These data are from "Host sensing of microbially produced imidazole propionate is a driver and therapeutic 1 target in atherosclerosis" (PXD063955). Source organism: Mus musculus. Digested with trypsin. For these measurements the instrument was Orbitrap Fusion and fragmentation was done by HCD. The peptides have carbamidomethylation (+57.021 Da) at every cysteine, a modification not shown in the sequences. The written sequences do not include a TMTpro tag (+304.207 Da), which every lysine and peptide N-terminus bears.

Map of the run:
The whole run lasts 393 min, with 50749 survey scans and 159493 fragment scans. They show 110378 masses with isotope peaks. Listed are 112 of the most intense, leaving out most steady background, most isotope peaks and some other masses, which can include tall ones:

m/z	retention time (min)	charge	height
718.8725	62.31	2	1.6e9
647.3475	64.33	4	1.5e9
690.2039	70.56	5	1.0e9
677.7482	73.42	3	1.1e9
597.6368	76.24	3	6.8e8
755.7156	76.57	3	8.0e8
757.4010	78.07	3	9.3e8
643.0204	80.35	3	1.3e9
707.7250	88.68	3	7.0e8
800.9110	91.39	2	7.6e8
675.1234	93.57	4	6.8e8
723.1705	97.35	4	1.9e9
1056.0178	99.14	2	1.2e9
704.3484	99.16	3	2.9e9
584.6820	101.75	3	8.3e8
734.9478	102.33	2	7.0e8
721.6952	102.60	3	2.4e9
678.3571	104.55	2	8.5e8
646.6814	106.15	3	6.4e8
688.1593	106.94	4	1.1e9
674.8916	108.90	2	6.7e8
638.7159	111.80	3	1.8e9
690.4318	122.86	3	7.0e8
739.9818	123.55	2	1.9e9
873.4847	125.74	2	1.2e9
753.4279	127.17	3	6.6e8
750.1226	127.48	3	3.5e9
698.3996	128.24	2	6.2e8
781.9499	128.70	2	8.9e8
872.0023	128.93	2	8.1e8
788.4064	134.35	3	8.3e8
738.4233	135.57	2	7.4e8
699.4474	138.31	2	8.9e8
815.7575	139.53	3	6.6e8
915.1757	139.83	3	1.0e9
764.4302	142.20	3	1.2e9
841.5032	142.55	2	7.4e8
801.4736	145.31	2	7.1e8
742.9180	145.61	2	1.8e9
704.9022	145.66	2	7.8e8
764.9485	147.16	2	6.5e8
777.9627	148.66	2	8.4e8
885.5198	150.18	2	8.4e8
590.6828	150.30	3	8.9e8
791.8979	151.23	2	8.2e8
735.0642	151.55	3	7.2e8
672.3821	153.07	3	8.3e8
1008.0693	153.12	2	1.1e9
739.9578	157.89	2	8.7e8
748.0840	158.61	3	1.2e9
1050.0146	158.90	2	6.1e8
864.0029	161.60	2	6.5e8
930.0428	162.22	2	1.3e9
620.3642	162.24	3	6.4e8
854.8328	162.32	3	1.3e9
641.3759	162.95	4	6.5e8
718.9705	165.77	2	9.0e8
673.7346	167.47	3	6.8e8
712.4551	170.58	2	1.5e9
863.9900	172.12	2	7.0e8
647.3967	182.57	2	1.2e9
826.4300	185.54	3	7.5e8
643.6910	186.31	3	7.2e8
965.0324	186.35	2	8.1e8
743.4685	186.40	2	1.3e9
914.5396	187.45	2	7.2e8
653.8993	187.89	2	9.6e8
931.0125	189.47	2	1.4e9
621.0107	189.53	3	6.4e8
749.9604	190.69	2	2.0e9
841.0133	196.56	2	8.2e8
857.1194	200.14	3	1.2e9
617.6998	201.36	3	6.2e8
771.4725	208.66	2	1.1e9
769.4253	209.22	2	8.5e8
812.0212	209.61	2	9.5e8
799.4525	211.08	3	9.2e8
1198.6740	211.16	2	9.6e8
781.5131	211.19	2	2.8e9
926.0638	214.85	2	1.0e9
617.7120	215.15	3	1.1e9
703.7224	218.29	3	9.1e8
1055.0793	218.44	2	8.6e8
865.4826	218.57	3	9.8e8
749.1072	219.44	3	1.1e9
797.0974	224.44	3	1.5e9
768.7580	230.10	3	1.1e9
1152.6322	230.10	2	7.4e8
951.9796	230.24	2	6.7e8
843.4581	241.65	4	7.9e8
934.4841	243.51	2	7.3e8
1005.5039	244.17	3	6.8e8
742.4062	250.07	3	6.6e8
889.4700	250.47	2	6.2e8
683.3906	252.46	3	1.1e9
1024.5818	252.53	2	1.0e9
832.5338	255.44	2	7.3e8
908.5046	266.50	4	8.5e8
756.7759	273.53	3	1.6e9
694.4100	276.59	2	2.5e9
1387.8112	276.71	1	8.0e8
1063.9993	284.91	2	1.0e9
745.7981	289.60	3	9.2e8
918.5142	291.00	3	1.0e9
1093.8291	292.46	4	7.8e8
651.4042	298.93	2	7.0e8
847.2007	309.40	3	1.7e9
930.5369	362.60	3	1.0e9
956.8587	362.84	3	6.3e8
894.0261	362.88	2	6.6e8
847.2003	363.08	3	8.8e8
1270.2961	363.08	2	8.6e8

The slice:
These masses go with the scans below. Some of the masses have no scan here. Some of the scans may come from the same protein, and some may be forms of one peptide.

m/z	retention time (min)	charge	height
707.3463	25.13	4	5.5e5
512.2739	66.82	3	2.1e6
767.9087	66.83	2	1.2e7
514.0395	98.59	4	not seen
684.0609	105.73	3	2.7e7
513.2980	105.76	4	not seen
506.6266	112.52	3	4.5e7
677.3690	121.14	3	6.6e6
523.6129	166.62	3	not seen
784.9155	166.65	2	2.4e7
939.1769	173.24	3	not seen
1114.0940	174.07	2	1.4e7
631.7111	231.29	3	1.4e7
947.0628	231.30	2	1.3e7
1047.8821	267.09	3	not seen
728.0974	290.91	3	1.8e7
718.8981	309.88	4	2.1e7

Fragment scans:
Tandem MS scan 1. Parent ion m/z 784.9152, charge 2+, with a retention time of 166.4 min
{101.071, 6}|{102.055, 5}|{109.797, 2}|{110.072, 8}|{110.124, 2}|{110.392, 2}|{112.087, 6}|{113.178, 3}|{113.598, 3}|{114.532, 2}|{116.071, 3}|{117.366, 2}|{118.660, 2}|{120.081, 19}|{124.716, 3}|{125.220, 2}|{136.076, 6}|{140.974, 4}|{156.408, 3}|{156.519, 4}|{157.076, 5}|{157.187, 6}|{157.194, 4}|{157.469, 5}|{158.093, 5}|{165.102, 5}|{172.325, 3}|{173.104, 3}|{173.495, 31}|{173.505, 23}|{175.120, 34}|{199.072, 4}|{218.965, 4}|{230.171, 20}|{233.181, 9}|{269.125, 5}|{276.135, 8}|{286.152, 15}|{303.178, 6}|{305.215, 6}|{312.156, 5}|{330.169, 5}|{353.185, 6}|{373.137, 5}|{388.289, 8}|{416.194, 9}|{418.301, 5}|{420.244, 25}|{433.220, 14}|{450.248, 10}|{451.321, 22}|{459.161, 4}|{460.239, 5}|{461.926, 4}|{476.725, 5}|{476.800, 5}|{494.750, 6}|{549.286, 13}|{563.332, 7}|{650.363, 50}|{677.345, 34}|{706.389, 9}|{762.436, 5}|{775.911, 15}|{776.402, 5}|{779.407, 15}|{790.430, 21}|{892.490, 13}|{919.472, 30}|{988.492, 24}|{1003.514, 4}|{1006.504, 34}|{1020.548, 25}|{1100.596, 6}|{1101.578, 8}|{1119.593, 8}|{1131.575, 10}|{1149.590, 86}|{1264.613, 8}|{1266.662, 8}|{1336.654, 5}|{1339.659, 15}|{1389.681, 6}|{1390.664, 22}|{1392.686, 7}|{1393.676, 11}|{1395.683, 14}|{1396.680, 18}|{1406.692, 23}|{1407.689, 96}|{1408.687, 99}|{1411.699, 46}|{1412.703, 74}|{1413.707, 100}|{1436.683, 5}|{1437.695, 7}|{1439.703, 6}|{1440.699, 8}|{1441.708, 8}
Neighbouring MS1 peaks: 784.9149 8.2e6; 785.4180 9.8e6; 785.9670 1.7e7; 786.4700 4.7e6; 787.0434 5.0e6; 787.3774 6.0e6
Ranked matches:
- DEQLESLFQR (prob. 99%)
From: Eukaryotic translation initiation factor 2 subunit 1 (Eif2s1, Q6ZWX6)
Peak annotations:
101.071 → imm. Q
102.055 → imm. E
112.087 → imm. R-NH3
120.081 → imm. F
158.093 → y1-NH3
175.120 → y1
286.152 → y2-NH3
303.178 → y2
305.215 → tag ion
312.156 → int(LES-H2O)
330.169 → int(LES)
420.244 → b1
433.220 → y3-NH3
450.248 → y3
549.286 → b2
563.332 → y4
650.363 → y5
677.345 → b3
762.436 → a4
775.911 → precursor-H2O^2
776.402 → precursor-NH3^2
779.407 → y6
790.430 → b4
892.490 → y7
919.472 → b5
988.492 → b6-H2O
1006.504 → b6
1020.548 → y8
1101.578 → b7-H2O
1119.593 → b7
1131.575 → y9-H2O
1149.590 → y9
1266.662 → b8

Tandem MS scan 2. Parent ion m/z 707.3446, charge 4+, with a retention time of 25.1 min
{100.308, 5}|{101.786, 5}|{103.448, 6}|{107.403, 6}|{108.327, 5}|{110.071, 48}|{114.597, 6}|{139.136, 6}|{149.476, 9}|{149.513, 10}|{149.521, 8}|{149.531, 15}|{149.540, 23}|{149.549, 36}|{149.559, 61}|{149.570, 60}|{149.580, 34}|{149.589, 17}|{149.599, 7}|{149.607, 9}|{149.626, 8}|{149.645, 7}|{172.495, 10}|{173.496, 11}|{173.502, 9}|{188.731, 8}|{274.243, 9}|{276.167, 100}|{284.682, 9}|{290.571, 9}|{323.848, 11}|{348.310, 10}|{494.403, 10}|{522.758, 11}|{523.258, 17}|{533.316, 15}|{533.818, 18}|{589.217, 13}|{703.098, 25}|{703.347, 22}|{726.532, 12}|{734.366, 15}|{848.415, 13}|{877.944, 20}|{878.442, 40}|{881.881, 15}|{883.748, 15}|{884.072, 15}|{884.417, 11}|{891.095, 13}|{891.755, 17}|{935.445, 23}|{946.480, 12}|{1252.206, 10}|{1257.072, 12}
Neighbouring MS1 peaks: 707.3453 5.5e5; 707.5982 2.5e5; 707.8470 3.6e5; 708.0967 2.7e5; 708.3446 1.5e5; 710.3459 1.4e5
Ranked matches:
- QGEDNSHTQDTEDLEKDTR (prob. 90%)
From: Protein LYRIC (Mtdh, Q80WJ7)
Peak annotations:
110.071 → imm. H
276.167 → y2
533.316 → y6^2
533.818 → y6^2 isotope
703.098 → precursor-NH3^4
703.347 → precursor-NH3^4 isotope
734.366 → b4
848.415 → b5
877.944 → y12^2
878.442 → y12^2 isotope
935.445 → b6
946.480 → y13^2

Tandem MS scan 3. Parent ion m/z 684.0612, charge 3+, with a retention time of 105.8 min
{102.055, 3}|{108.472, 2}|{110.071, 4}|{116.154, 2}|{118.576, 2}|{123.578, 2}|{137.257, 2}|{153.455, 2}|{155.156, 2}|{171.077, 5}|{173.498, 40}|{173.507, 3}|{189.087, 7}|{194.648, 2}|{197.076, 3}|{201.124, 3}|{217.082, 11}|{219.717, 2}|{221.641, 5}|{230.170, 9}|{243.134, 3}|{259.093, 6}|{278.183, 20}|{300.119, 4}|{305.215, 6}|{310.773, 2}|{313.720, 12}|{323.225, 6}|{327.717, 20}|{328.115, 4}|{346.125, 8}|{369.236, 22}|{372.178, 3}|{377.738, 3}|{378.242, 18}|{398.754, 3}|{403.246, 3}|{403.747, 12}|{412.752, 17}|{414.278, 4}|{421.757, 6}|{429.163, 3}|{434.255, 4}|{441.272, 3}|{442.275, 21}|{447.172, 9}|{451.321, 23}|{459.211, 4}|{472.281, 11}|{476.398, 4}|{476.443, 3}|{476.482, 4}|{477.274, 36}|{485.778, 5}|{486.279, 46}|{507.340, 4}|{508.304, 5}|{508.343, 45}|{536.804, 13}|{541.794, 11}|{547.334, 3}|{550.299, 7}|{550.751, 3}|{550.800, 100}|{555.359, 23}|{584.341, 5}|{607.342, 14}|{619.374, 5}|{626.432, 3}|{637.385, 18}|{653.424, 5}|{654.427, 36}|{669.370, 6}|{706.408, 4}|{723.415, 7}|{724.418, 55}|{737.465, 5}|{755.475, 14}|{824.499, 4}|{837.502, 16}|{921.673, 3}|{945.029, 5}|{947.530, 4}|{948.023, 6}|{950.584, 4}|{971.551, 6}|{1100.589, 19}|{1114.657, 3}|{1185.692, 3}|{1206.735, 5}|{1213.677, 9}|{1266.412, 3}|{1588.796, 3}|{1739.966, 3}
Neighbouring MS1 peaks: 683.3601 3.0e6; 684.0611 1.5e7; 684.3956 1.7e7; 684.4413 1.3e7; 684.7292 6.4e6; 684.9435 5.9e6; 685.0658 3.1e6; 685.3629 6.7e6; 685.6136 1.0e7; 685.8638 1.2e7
Ranked matches:
- HLVTSEELISEGK (prob. 99%)
From: ADP-sugar pyrophosphatase (Nudt5, Q9JKX6)
Peak annotations:
102.055 → imm. E
110.071 → imm. H
171.077 → int(TS-H2O)
189.087 → int(TS)
201.124 → int(VT)
217.082 → int(SE)
221.641 → b1^2
243.134 → int(EL)
259.093 → int(EE)
278.183 → b2^2
305.215 → tag ion
327.717 → b3^2
328.115 → int(SEE-H2O)
346.125 → int(SEE)
369.236 → b4-H2O^2
372.178 → int(EEL)
378.242 → b4^2
412.752 → b5-H2O^2
414.278 → a1
421.757 → b5^2
442.275 → b1
447.172 → int(TSEE)
451.321 → y1
459.211 → int(SEEL)
477.274 → b6-H2O^2
486.279 → b6^2
508.343 → y2
541.794 → b7-H2O^2
550.800 → b7^2
555.359 → b2
607.342 → b8^2
619.374 → y3-H2O
626.432 → a3
637.385 → y3
654.427 → b3
706.408 → y4-H2O
724.418 → y4
737.465 → b4-H2O
755.475 → b4
824.499 → b5-H2O
837.502 → y5
950.584 → y6
971.551 → b6
1100.589 → b7
1213.677 → b8

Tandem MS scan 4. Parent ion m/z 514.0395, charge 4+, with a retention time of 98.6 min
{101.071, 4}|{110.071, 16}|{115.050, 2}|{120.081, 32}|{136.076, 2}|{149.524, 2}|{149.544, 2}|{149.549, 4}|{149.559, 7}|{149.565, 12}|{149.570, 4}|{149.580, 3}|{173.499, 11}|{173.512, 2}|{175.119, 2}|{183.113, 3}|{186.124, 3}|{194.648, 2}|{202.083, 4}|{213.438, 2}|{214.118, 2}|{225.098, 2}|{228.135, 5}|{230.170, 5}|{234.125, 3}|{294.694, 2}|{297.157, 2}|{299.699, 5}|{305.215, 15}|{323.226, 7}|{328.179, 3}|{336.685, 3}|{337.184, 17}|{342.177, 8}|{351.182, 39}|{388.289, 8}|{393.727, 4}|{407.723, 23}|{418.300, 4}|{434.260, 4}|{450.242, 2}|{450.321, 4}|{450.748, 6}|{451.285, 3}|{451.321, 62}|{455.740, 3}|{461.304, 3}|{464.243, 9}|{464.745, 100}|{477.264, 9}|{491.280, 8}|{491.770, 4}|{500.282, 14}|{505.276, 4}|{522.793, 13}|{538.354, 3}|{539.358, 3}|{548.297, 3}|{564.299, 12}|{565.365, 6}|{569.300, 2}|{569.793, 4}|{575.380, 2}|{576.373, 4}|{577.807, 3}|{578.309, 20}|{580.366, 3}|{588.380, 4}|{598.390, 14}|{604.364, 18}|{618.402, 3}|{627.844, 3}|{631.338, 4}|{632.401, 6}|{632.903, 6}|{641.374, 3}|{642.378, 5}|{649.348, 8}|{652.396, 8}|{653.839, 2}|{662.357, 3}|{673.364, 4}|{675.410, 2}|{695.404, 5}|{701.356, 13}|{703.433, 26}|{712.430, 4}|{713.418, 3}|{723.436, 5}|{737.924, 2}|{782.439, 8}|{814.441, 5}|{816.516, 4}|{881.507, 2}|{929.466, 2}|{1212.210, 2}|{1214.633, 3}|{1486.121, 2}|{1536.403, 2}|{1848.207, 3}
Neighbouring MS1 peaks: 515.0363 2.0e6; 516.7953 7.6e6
Ranked matches:
- GDSHLNVQVSNFK (prob. 99%)
From: Protein LYRIC (Mtdh, Q80WJ7)
Peak annotations:
101.071 → imm. Q
110.071 → imm. H
120.081 → imm. F
186.124 → int(NV-CO)
202.083 → int(SN)
214.118 → int(NV)
225.098 → int(SH)
228.135 → int(LN)
299.699 → y2^2
305.215 → tag ion
342.177 → b4-H2O^2
351.182 → b4^2
407.723 → b5^2
451.321 → y1
455.740 → b6-H2O^2
464.745 → b6^2
477.264 → b2
505.276 → b7-H2O^2
564.299 → b3
569.300 → b8-H2O^2
569.793 → b8-NH3^2
578.309 → b8^2
598.390 → y2
627.844 → b9^2
662.357 → b10-H2O^2
673.364 → a4
695.404 → y3-NH3
701.356 → b4
712.430 → y3
782.439 → y4-NH3
814.441 → b5
881.507 → y5-NH3

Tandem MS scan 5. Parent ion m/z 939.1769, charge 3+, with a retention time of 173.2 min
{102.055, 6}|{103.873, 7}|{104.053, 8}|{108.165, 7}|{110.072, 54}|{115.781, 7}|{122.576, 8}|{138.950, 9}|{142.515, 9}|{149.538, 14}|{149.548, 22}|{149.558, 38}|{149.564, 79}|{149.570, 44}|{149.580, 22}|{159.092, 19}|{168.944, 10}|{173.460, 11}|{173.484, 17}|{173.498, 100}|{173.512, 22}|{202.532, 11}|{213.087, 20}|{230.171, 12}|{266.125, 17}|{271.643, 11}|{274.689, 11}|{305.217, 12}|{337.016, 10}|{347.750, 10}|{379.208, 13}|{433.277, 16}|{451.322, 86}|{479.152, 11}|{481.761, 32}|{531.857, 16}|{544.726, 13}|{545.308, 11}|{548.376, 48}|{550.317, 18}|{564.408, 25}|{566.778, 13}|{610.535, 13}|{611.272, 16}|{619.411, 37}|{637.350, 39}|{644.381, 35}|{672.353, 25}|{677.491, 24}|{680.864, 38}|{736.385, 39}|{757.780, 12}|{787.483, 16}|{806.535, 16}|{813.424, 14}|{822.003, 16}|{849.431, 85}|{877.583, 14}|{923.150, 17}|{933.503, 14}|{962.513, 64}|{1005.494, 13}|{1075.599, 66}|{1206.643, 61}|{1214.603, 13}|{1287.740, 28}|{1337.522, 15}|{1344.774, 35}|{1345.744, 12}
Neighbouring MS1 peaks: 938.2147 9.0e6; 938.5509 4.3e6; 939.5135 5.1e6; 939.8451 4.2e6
Ranked matches:
- GSTSPDLLMHQGPPDTAEIIK (prob. 99%)
From: Alpha-ketoglutarate dehydrogenase component 4 (Kgd4, Q9CQX8)
Peak annotations:
102.055 → imm. E
104.053 → imm. M
110.072 → imm. H
213.087 → int(PD)
266.125 → int(HQ)
305.217 → tag ion
451.322 → y1
550.317 → b3
564.408 → y2
611.272 → int(PPDTAE)
637.350 → b4
644.381 → y9^2
672.353 → b10^2
677.491 → y3
736.385 → b11^2
806.535 → y4
813.424 → b13^2
849.431 → b6
933.503 → precursor-NH3^3
962.513 → b7
1005.494 → b17^2
1075.599 → b8
1206.643 → b9
1287.740 → y9
1344.774 → y10

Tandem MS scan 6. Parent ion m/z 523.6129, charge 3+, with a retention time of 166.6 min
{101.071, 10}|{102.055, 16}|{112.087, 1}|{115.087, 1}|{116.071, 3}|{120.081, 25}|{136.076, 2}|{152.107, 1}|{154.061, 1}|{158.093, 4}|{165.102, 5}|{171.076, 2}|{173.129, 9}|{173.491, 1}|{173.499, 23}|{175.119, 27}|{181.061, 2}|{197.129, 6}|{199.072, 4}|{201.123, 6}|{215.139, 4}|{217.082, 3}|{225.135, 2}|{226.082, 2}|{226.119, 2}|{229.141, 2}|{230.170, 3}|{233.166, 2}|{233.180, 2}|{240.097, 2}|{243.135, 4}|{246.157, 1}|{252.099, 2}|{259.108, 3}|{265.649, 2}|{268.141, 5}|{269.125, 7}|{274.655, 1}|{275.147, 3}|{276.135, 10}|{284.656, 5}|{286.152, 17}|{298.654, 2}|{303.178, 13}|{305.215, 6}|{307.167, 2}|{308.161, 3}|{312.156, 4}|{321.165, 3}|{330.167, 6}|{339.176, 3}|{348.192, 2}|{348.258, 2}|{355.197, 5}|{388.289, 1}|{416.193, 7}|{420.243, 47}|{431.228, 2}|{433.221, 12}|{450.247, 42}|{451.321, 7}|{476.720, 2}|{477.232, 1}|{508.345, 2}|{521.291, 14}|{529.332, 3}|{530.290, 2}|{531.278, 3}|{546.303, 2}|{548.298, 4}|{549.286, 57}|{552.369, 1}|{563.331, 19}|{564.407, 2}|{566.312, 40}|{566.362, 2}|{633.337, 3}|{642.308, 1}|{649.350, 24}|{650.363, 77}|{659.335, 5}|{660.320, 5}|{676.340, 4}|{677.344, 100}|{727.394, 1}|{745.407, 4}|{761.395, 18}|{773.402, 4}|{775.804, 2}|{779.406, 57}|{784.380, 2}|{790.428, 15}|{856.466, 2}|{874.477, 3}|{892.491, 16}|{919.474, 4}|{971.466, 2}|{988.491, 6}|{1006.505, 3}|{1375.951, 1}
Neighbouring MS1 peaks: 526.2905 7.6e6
Same neutral mass as scan 1, at another charge and at about the same time. Shared peaks include that scan's b6, y1, y2, y3, y4, y5, y6 and y7.
Ranked matches:
- DEQLESLFQR (prob. 99%)
From: Eukaryotic translation initiation factor 2 subunit 1 (Eif2s1, Q6ZWX6)
Peak annotations:
101.071 → imm. Q
102.055 → imm. E
112.087 → imm. R-NH3
120.081 → imm. F
158.093 → y1-NH3
173.129 → int(SL-CO)
175.119 → y1
199.072 → int(ES-H2O)
201.123 → int(SL)
215.139 → int(LE-CO)
217.082 → int(ES)
243.135 → int(LE)
276.135 → int(FQ)
286.152 → y2-NH3
303.178 → y2
305.215 → tag ion
312.156 → int(LES-H2O)
330.167 → int(LES)
348.192 → int(SLF)
420.243 → b1
433.221 → y3-NH3
450.247 → y3
477.232 → int(ESLF)
521.291 → a2
531.278 → b2-H2O
546.303 → y4-NH3
549.286 → b2
563.331 → y4
633.337 → y5-NH3
649.350 → a3
650.363 → y5
659.335 → b3-H2O
660.320 → b3-NH3
677.344 → b3
761.395 → y6-H2O
773.402 → b4-NH3
779.406 → y6
790.428 → b4
874.477 → y7-H2O
892.491 → y7
919.474 → b5
988.491 → b6-H2O
1006.505 → b6

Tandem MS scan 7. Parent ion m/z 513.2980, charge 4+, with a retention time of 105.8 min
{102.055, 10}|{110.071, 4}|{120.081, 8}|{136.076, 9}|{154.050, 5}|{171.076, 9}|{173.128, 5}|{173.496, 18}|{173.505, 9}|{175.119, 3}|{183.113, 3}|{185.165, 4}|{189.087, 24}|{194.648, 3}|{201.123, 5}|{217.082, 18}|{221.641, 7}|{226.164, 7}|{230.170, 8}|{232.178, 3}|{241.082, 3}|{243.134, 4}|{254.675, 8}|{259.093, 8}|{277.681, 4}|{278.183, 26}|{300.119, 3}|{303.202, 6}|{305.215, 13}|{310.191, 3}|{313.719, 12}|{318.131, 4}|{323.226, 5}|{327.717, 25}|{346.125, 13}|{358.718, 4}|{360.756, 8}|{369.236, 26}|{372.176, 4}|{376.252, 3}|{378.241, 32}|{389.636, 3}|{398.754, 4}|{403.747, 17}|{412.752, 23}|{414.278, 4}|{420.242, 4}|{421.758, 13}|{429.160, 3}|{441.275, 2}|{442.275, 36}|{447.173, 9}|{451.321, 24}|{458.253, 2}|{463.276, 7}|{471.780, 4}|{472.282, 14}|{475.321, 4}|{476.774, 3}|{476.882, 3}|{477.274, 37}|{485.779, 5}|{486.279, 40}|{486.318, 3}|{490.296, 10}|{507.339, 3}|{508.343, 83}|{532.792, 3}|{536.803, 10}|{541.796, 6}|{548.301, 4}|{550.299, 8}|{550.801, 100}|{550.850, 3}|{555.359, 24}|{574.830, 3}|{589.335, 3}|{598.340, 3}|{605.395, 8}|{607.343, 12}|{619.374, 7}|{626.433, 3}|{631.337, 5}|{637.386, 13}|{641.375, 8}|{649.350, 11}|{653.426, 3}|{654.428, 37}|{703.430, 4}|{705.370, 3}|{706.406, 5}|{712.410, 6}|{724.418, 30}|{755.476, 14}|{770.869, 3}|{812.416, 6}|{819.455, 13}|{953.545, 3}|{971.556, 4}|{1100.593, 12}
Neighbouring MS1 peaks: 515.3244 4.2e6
Same neutral mass as scan 3, in a different charge state and at about the same time. The peaks in common include scan 3's b6^2, b7, b7^2, b8^2, y1, y2, y3 and y4.
Ranked matches:
- HLVTSEELISEGK (prob. 99%)
From: ADP-sugar pyrophosphatase (Nudt5, Q9JKX6)
Peak annotations:
102.055 → imm. E
110.071 → imm. H
171.076 → int(TS-H2O)
173.128 → int(VT-CO)
183.113 → int(VT-H2O)
189.087 → int(TS)
201.123 → int(VT)
217.082 → int(SE)
221.641 → b1^2
226.164 → y1^2
241.082 → int(EE-H2O)
243.134 → int(EL)
254.675 → y2^2
259.093 → int(EE)
278.183 → b2^2
300.119 → int(TSE-H2O)
305.215 → tag ion
310.191 → y3-H2O^2
318.131 → int(TSE)
327.717 → b3^2
346.125 → int(SEE)
369.236 → b4-H2O^2
372.176 → int(EEL)
378.241 → b4^2
412.752 → b5-H2O^2
414.278 → a1
421.758 → b5^2
442.275 → b1
447.173 → int(TSEE)
451.321 → y1
477.274 → b6-H2O^2
486.279 → b6^2
508.343 → y2
541.796 → b7-H2O^2
550.801 → b7^2
555.359 → b2
598.340 → b8-H2O^2
607.343 → b8^2
619.374 → y3-H2O
626.433 → a3
637.386 → y3
654.428 → b3
706.406 → y4-H2O
724.418 → y4
755.476 → b4
953.545 → b6-H2O
971.556 → b6
1100.593 → b7

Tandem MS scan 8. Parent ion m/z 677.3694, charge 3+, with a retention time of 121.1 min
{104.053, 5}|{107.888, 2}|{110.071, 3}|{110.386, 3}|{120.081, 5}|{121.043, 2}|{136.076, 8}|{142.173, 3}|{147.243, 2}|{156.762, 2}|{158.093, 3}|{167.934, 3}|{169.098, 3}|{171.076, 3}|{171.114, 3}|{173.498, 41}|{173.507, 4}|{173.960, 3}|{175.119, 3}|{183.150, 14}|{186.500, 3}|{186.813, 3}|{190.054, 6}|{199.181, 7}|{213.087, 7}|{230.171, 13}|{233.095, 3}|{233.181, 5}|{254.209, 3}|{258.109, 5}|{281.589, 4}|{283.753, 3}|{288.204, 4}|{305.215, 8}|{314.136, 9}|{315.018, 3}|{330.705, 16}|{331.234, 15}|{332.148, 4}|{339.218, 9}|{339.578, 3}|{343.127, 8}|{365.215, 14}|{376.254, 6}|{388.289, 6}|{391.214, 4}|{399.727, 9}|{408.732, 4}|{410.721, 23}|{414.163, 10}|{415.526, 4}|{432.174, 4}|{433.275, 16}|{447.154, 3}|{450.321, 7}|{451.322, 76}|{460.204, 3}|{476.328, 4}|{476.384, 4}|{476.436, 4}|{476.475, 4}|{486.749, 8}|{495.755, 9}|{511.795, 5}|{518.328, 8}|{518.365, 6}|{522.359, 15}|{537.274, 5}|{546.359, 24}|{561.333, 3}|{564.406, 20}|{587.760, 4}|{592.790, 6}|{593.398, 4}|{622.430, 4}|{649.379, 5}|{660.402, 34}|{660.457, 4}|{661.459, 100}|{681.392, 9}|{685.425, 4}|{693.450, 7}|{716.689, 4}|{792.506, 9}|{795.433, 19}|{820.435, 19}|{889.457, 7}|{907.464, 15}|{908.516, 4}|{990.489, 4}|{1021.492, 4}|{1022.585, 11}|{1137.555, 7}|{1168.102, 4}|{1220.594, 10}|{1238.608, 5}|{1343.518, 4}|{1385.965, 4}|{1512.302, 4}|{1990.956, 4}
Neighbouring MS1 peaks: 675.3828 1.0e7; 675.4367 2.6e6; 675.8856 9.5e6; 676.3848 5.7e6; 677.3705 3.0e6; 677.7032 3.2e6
Ranked matches:
- AGLNCSTETMPIK (prob. 99%)
From: Eukaryotic translation initiation factor 2 subunit 1 (Eif2s1, Q6ZWX6)
Peak annotations:
104.053 → imm. M
171.114 → int(GL)
233.095 → int(TM)
305.215 → tag ion
314.136 → int(TET-H2O)
331.234 → y3^2
332.148 → int(TET)
376.254 → b1
433.275 → b2
451.322 → y1
511.795 → y6^2
518.365 → a3
546.359 → b3
564.406 → y2
660.402 → b4
661.459 → y3
792.506 → y4
820.435 → b5
889.457 → b6-H2O
907.464 → b6
1022.585 → y6
1137.555 → b8
1220.594 → b9-H2O
1238.608 → b9

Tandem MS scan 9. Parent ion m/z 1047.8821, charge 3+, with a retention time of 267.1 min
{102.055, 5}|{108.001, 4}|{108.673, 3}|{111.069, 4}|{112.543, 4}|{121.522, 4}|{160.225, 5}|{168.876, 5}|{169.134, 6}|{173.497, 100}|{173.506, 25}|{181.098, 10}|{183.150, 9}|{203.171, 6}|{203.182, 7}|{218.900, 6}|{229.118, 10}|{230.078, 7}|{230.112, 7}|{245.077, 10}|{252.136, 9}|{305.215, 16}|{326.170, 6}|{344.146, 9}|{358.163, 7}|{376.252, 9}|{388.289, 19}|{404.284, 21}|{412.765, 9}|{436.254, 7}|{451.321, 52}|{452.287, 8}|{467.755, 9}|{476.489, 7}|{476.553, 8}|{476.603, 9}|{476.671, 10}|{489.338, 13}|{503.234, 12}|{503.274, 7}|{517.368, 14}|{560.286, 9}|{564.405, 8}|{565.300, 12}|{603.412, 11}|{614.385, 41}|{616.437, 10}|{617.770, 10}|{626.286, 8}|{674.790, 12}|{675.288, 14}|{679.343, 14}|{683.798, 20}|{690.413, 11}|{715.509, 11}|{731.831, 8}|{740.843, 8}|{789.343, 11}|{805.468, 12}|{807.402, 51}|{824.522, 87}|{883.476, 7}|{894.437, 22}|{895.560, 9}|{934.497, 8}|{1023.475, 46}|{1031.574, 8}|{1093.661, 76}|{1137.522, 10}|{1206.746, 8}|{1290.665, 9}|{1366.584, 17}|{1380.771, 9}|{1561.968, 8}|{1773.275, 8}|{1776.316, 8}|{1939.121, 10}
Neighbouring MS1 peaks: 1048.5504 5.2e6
Ranked matches:
- MENQSENNDIDEVIIPTAPLYK (prob. 99%)
From: Tumor susceptibility gene 101 protein (Tsg101, Q61187)
Peak annotations:
102.055 → imm. E
229.118 → int(DI)
230.078 → int(ND)
245.077 → int(DE)
305.215 → tag ion
344.146 → int(DID)
358.163 → int(IDE)
412.765 → y4^2
436.254 → b1
451.321 → y1
565.300 → b2
614.385 → y2
679.343 → b3
807.402 → b4
824.522 → y4
894.437 → b5
895.560 → y5
1023.475 → b6
1093.661 → y7
1137.522 → b7
1206.746 → y8
1366.584 → b9

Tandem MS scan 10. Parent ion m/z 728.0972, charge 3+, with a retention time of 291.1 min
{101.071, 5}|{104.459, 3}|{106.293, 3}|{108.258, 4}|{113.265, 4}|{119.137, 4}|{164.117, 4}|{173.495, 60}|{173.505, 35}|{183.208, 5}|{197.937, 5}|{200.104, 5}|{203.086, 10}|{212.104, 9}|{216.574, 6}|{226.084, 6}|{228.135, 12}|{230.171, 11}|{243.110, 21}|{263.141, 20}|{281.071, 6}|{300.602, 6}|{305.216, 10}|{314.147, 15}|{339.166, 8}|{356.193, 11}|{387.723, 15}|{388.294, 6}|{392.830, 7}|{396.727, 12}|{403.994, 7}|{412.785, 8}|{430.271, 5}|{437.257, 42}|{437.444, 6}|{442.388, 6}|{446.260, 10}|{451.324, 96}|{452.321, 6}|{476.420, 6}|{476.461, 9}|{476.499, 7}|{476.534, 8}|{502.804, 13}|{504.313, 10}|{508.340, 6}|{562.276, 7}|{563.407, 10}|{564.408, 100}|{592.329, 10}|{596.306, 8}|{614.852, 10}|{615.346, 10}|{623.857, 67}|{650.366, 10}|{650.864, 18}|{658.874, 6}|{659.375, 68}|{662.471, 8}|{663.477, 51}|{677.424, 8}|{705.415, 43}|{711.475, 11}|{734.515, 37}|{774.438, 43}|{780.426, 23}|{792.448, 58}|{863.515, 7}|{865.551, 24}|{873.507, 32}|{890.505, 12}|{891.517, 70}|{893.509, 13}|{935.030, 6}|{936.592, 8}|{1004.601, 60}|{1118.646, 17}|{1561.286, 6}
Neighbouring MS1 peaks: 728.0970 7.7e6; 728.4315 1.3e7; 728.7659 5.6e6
Ranked matches:
- TEGLSVLNQAMAVIK (prob. 99%)
From: Eukaryotic translation initiation factor 2 subunit 1 (Eif2s1, Q6ZWX6)
Peak annotations:
101.071 → imm. Q
200.104 → int(QA)
203.086 → int(AM)
228.135 → int(LN)
243.110 → int(NQ)
305.216 → tag ion
314.147 → int(NQA)
356.193 → int(LNQ)
451.324 → y1
564.408 → y2
592.329 → b3
663.477 → y3
677.424 → a4
705.415 → b4
734.515 → y4
774.438 → b5-H2O
792.448 → b5
865.551 → y5
873.507 → b6-H2O
891.517 → b6
936.592 → y6
1004.601 → b7
1118.646 → b8

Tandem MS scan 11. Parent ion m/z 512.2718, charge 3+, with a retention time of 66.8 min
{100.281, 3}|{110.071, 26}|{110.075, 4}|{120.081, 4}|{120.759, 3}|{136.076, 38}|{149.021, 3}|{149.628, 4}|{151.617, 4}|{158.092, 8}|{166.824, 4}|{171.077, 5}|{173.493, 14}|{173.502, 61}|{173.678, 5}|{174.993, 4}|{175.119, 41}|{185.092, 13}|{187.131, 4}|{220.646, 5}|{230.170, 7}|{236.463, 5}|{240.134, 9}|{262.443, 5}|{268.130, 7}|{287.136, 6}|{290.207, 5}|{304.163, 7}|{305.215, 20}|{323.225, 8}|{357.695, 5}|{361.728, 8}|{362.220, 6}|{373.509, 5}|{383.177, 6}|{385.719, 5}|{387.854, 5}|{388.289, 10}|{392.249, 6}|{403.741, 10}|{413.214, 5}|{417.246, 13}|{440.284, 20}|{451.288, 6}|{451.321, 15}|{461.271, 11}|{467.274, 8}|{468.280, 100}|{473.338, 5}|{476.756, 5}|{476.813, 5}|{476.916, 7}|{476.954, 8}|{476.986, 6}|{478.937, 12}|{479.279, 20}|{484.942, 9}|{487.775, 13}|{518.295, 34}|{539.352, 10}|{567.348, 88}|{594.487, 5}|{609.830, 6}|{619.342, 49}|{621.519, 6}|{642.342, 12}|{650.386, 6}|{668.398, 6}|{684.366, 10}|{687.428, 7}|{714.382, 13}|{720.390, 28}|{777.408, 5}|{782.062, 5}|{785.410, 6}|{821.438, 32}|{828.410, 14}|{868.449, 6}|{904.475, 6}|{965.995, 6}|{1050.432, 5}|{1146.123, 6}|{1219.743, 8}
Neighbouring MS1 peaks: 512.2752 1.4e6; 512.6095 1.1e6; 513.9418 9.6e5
Ranked matches:
- YVM[Oxidation]TTTTLER (prob. 90%)
From: Eukaryotic translation initiation factor 2 subunit 1 (Eif2s1, Q6ZWX6)
Peak annotations:
136.076 → imm. Y
158.092 → y1-NH3
175.119 → y1
287.136 → y2-NH3
304.163 → y2
305.215 → tag ion
417.246 → y3
440.284 → a1
468.280 → b1
518.295 → y4
539.352 → a2
567.348 → b2
619.342 → y5
650.386 → b3-CH4SO
714.382 → b3
720.390 → y6
821.438 → y7
904.475 → y8-CH4SO

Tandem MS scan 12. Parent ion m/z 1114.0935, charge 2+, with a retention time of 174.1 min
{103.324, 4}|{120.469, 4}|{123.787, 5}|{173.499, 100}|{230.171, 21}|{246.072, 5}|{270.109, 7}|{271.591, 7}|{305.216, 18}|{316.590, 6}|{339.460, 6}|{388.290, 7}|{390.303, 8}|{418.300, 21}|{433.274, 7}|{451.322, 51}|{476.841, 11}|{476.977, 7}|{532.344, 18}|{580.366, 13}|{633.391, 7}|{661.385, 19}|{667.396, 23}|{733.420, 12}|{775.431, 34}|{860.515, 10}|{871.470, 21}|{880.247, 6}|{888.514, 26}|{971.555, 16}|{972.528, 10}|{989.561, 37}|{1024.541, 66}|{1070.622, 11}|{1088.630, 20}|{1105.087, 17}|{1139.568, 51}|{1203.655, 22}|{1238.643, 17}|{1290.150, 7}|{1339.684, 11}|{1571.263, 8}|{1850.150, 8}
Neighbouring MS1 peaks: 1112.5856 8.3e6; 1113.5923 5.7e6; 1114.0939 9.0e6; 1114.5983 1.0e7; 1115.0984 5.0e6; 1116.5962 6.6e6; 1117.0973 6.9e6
Ranked matches:
- LNENLTVN[Deamidated]GGGWSEK (prob. 99%)
From: Protein LYRIC (Mtdh, Q80WJ7)
Peak annotations:
305.216 → tag ion
390.303 → a1
418.300 → b1
451.322 → y1
532.344 → b2
580.366 → y2
633.391 → a3
661.385 → b3
667.396 → y3
775.431 → b4
860.515 → a5
888.514 → b5
971.555 → b6-H2O
972.528 → b6-NH3
989.561 → b6
1024.541 → y7
1070.622 → b7-H2O
1088.630 → b7
1105.087 → precursor-H2O^2
1139.568 → y8
1203.655 → b8
1238.643 → y9
1339.684 → y10

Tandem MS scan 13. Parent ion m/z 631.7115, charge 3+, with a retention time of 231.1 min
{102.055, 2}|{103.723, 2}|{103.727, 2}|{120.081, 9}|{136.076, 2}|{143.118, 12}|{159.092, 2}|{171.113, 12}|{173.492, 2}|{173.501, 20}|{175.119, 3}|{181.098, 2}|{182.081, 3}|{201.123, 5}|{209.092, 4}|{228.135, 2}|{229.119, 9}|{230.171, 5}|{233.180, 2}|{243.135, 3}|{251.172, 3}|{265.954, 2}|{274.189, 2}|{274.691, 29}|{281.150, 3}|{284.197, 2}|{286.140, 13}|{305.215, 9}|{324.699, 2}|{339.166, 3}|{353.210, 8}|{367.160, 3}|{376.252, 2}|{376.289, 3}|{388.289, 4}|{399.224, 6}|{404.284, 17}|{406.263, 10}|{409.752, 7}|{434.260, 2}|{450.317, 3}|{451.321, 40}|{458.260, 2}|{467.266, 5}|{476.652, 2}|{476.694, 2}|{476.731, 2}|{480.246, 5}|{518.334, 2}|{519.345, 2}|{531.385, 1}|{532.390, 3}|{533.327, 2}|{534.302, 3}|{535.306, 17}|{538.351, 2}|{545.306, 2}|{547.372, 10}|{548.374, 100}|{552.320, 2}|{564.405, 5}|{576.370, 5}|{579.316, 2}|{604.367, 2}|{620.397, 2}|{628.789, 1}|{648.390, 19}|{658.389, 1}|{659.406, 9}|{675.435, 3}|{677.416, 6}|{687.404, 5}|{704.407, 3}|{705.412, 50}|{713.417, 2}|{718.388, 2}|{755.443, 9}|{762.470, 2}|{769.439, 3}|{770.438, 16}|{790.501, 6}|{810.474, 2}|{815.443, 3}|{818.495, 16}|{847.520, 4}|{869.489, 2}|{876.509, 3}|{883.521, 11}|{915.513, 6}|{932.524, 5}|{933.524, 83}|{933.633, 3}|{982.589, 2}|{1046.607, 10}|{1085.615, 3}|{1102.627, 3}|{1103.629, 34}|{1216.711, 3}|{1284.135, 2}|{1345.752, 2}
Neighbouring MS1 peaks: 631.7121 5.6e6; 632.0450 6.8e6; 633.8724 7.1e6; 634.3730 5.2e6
Ranked matches:
- TELGLDLGLEPK (prob. 99%)
From: Protein LYRIC (Mtdh, Q80WJ7)
Peak annotations:
102.055 → imm. E
143.118 → int(LG-CO)
171.113 → int(LG)
201.123 → int(LD-CO)
229.119 → int(LD)
243.135 → int(EL)
274.691 → y2^2
284.197 → int(LGL)
286.140 → int(GLD)
305.215 → tag ion
399.224 → int(LGLD)
406.263 → b1
451.321 → y1
535.306 → b2
548.374 → y2
620.397 → a3
648.390 → b3
659.406 → y3-H2O
677.416 → y3
687.404 → b4-H2O
705.412 → b4
790.501 → y4
818.495 → b5
847.520 → y5
915.513 → b6-H2O
933.524 → b6
1046.607 → b7
1085.615 → b8-H2O
1103.629 → b8
1216.711 → b9
1345.752 → b10

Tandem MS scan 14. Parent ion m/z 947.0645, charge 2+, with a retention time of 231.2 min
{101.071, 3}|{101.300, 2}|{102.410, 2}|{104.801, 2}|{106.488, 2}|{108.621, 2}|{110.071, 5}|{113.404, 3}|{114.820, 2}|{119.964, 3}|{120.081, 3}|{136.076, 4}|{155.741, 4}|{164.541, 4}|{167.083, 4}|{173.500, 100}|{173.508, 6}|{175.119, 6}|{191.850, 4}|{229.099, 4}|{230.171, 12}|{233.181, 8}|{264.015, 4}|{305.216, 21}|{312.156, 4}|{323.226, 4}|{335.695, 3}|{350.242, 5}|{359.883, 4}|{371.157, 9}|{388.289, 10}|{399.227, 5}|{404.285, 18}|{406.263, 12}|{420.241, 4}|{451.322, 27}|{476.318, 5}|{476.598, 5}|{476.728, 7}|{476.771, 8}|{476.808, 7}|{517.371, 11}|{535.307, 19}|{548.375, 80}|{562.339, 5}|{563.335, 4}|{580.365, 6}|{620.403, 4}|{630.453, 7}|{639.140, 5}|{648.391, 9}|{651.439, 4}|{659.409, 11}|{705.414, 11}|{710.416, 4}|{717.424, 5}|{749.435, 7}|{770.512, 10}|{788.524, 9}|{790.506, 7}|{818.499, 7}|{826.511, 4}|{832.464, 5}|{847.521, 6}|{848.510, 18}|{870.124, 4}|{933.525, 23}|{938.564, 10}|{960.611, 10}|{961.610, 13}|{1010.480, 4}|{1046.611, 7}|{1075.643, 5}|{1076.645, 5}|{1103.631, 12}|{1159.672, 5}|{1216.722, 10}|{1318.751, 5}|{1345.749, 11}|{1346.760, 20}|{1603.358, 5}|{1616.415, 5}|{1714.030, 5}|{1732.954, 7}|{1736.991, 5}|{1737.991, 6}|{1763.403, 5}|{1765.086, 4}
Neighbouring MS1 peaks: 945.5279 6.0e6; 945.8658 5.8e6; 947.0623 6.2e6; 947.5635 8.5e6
Same neutral mass as scan 13, in a different charge state and at about the same time. Shared peaks include that scan's b7, b8, b9, b10, y1, y2, y4 and y5.
Ranked matches:
- TELGLDLGLEPK (prob. 99%)
From: Protein LYRIC (Mtdh, Q80WJ7)
Peak annotations:
305.216 → tag ion
399.227 → int(LGLD)
406.263 → b1
451.322 → y1
535.307 → b2
548.375 → y2
648.391 → b3
659.409 → y3-H2O
705.414 → b4
790.506 → y4
818.499 → b5
847.521 → y5
933.525 → b6
960.611 → y6
1046.611 → b7
1075.643 → y7
1076.645 → y7 isotope
1103.631 → b8
1216.722 → b9
1345.749 → b10

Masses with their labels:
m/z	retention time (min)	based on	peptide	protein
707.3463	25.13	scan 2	QGEDNSHTQDTEDLEKDTR	Mtdh
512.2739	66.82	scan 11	YVM[Oxidation]TTTTLER	Eif2s1
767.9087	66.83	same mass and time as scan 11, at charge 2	YVM[Oxidation]TTTTLER	Eif2s1
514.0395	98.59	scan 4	GDSHLNVQVSNFK	Mtdh
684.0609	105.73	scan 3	HLVTSEELISEGK	Nudt5
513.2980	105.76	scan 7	HLVTSEELISEGK	Nudt5
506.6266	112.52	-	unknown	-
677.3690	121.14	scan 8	AGLNCSTETMPIK	Eif2s1
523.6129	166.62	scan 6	DEQLESLFQR	Eif2s1
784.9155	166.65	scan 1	DEQLESLFQR	Eif2s1
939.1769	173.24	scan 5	GSTSPDLLMHQGPPDTAEIIK	Kgd4
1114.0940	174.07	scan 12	LNENLTVN[Deamidated]GGGWSEK	Mtdh
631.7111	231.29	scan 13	TELGLDLGLEPK	Mtdh
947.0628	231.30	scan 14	TELGLDLGLEPK	Mtdh
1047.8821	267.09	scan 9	MENQSENNDIDEVIIPTAPLYK	Tsg101
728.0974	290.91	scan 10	TEGLSVLNQAMAVIK	Eif2s1
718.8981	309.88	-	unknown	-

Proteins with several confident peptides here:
- Scans 1, 6, 8, 10 and 11: 4 peptides of Eukaryotic translation initiation factor 2 subunit 1 (Eif2s1, Q6ZWX6). These scans cover residues 124-133, 214-226 and 235-259 of its 315 residues.
- Scans 2, 4, 12, 13 and 14: 4 peptides of Protein LYRIC (Mtdh, Q80WJ7). These scans cover residues 34-45, 248-260, 274-288 and 449-467 of its 579 residues.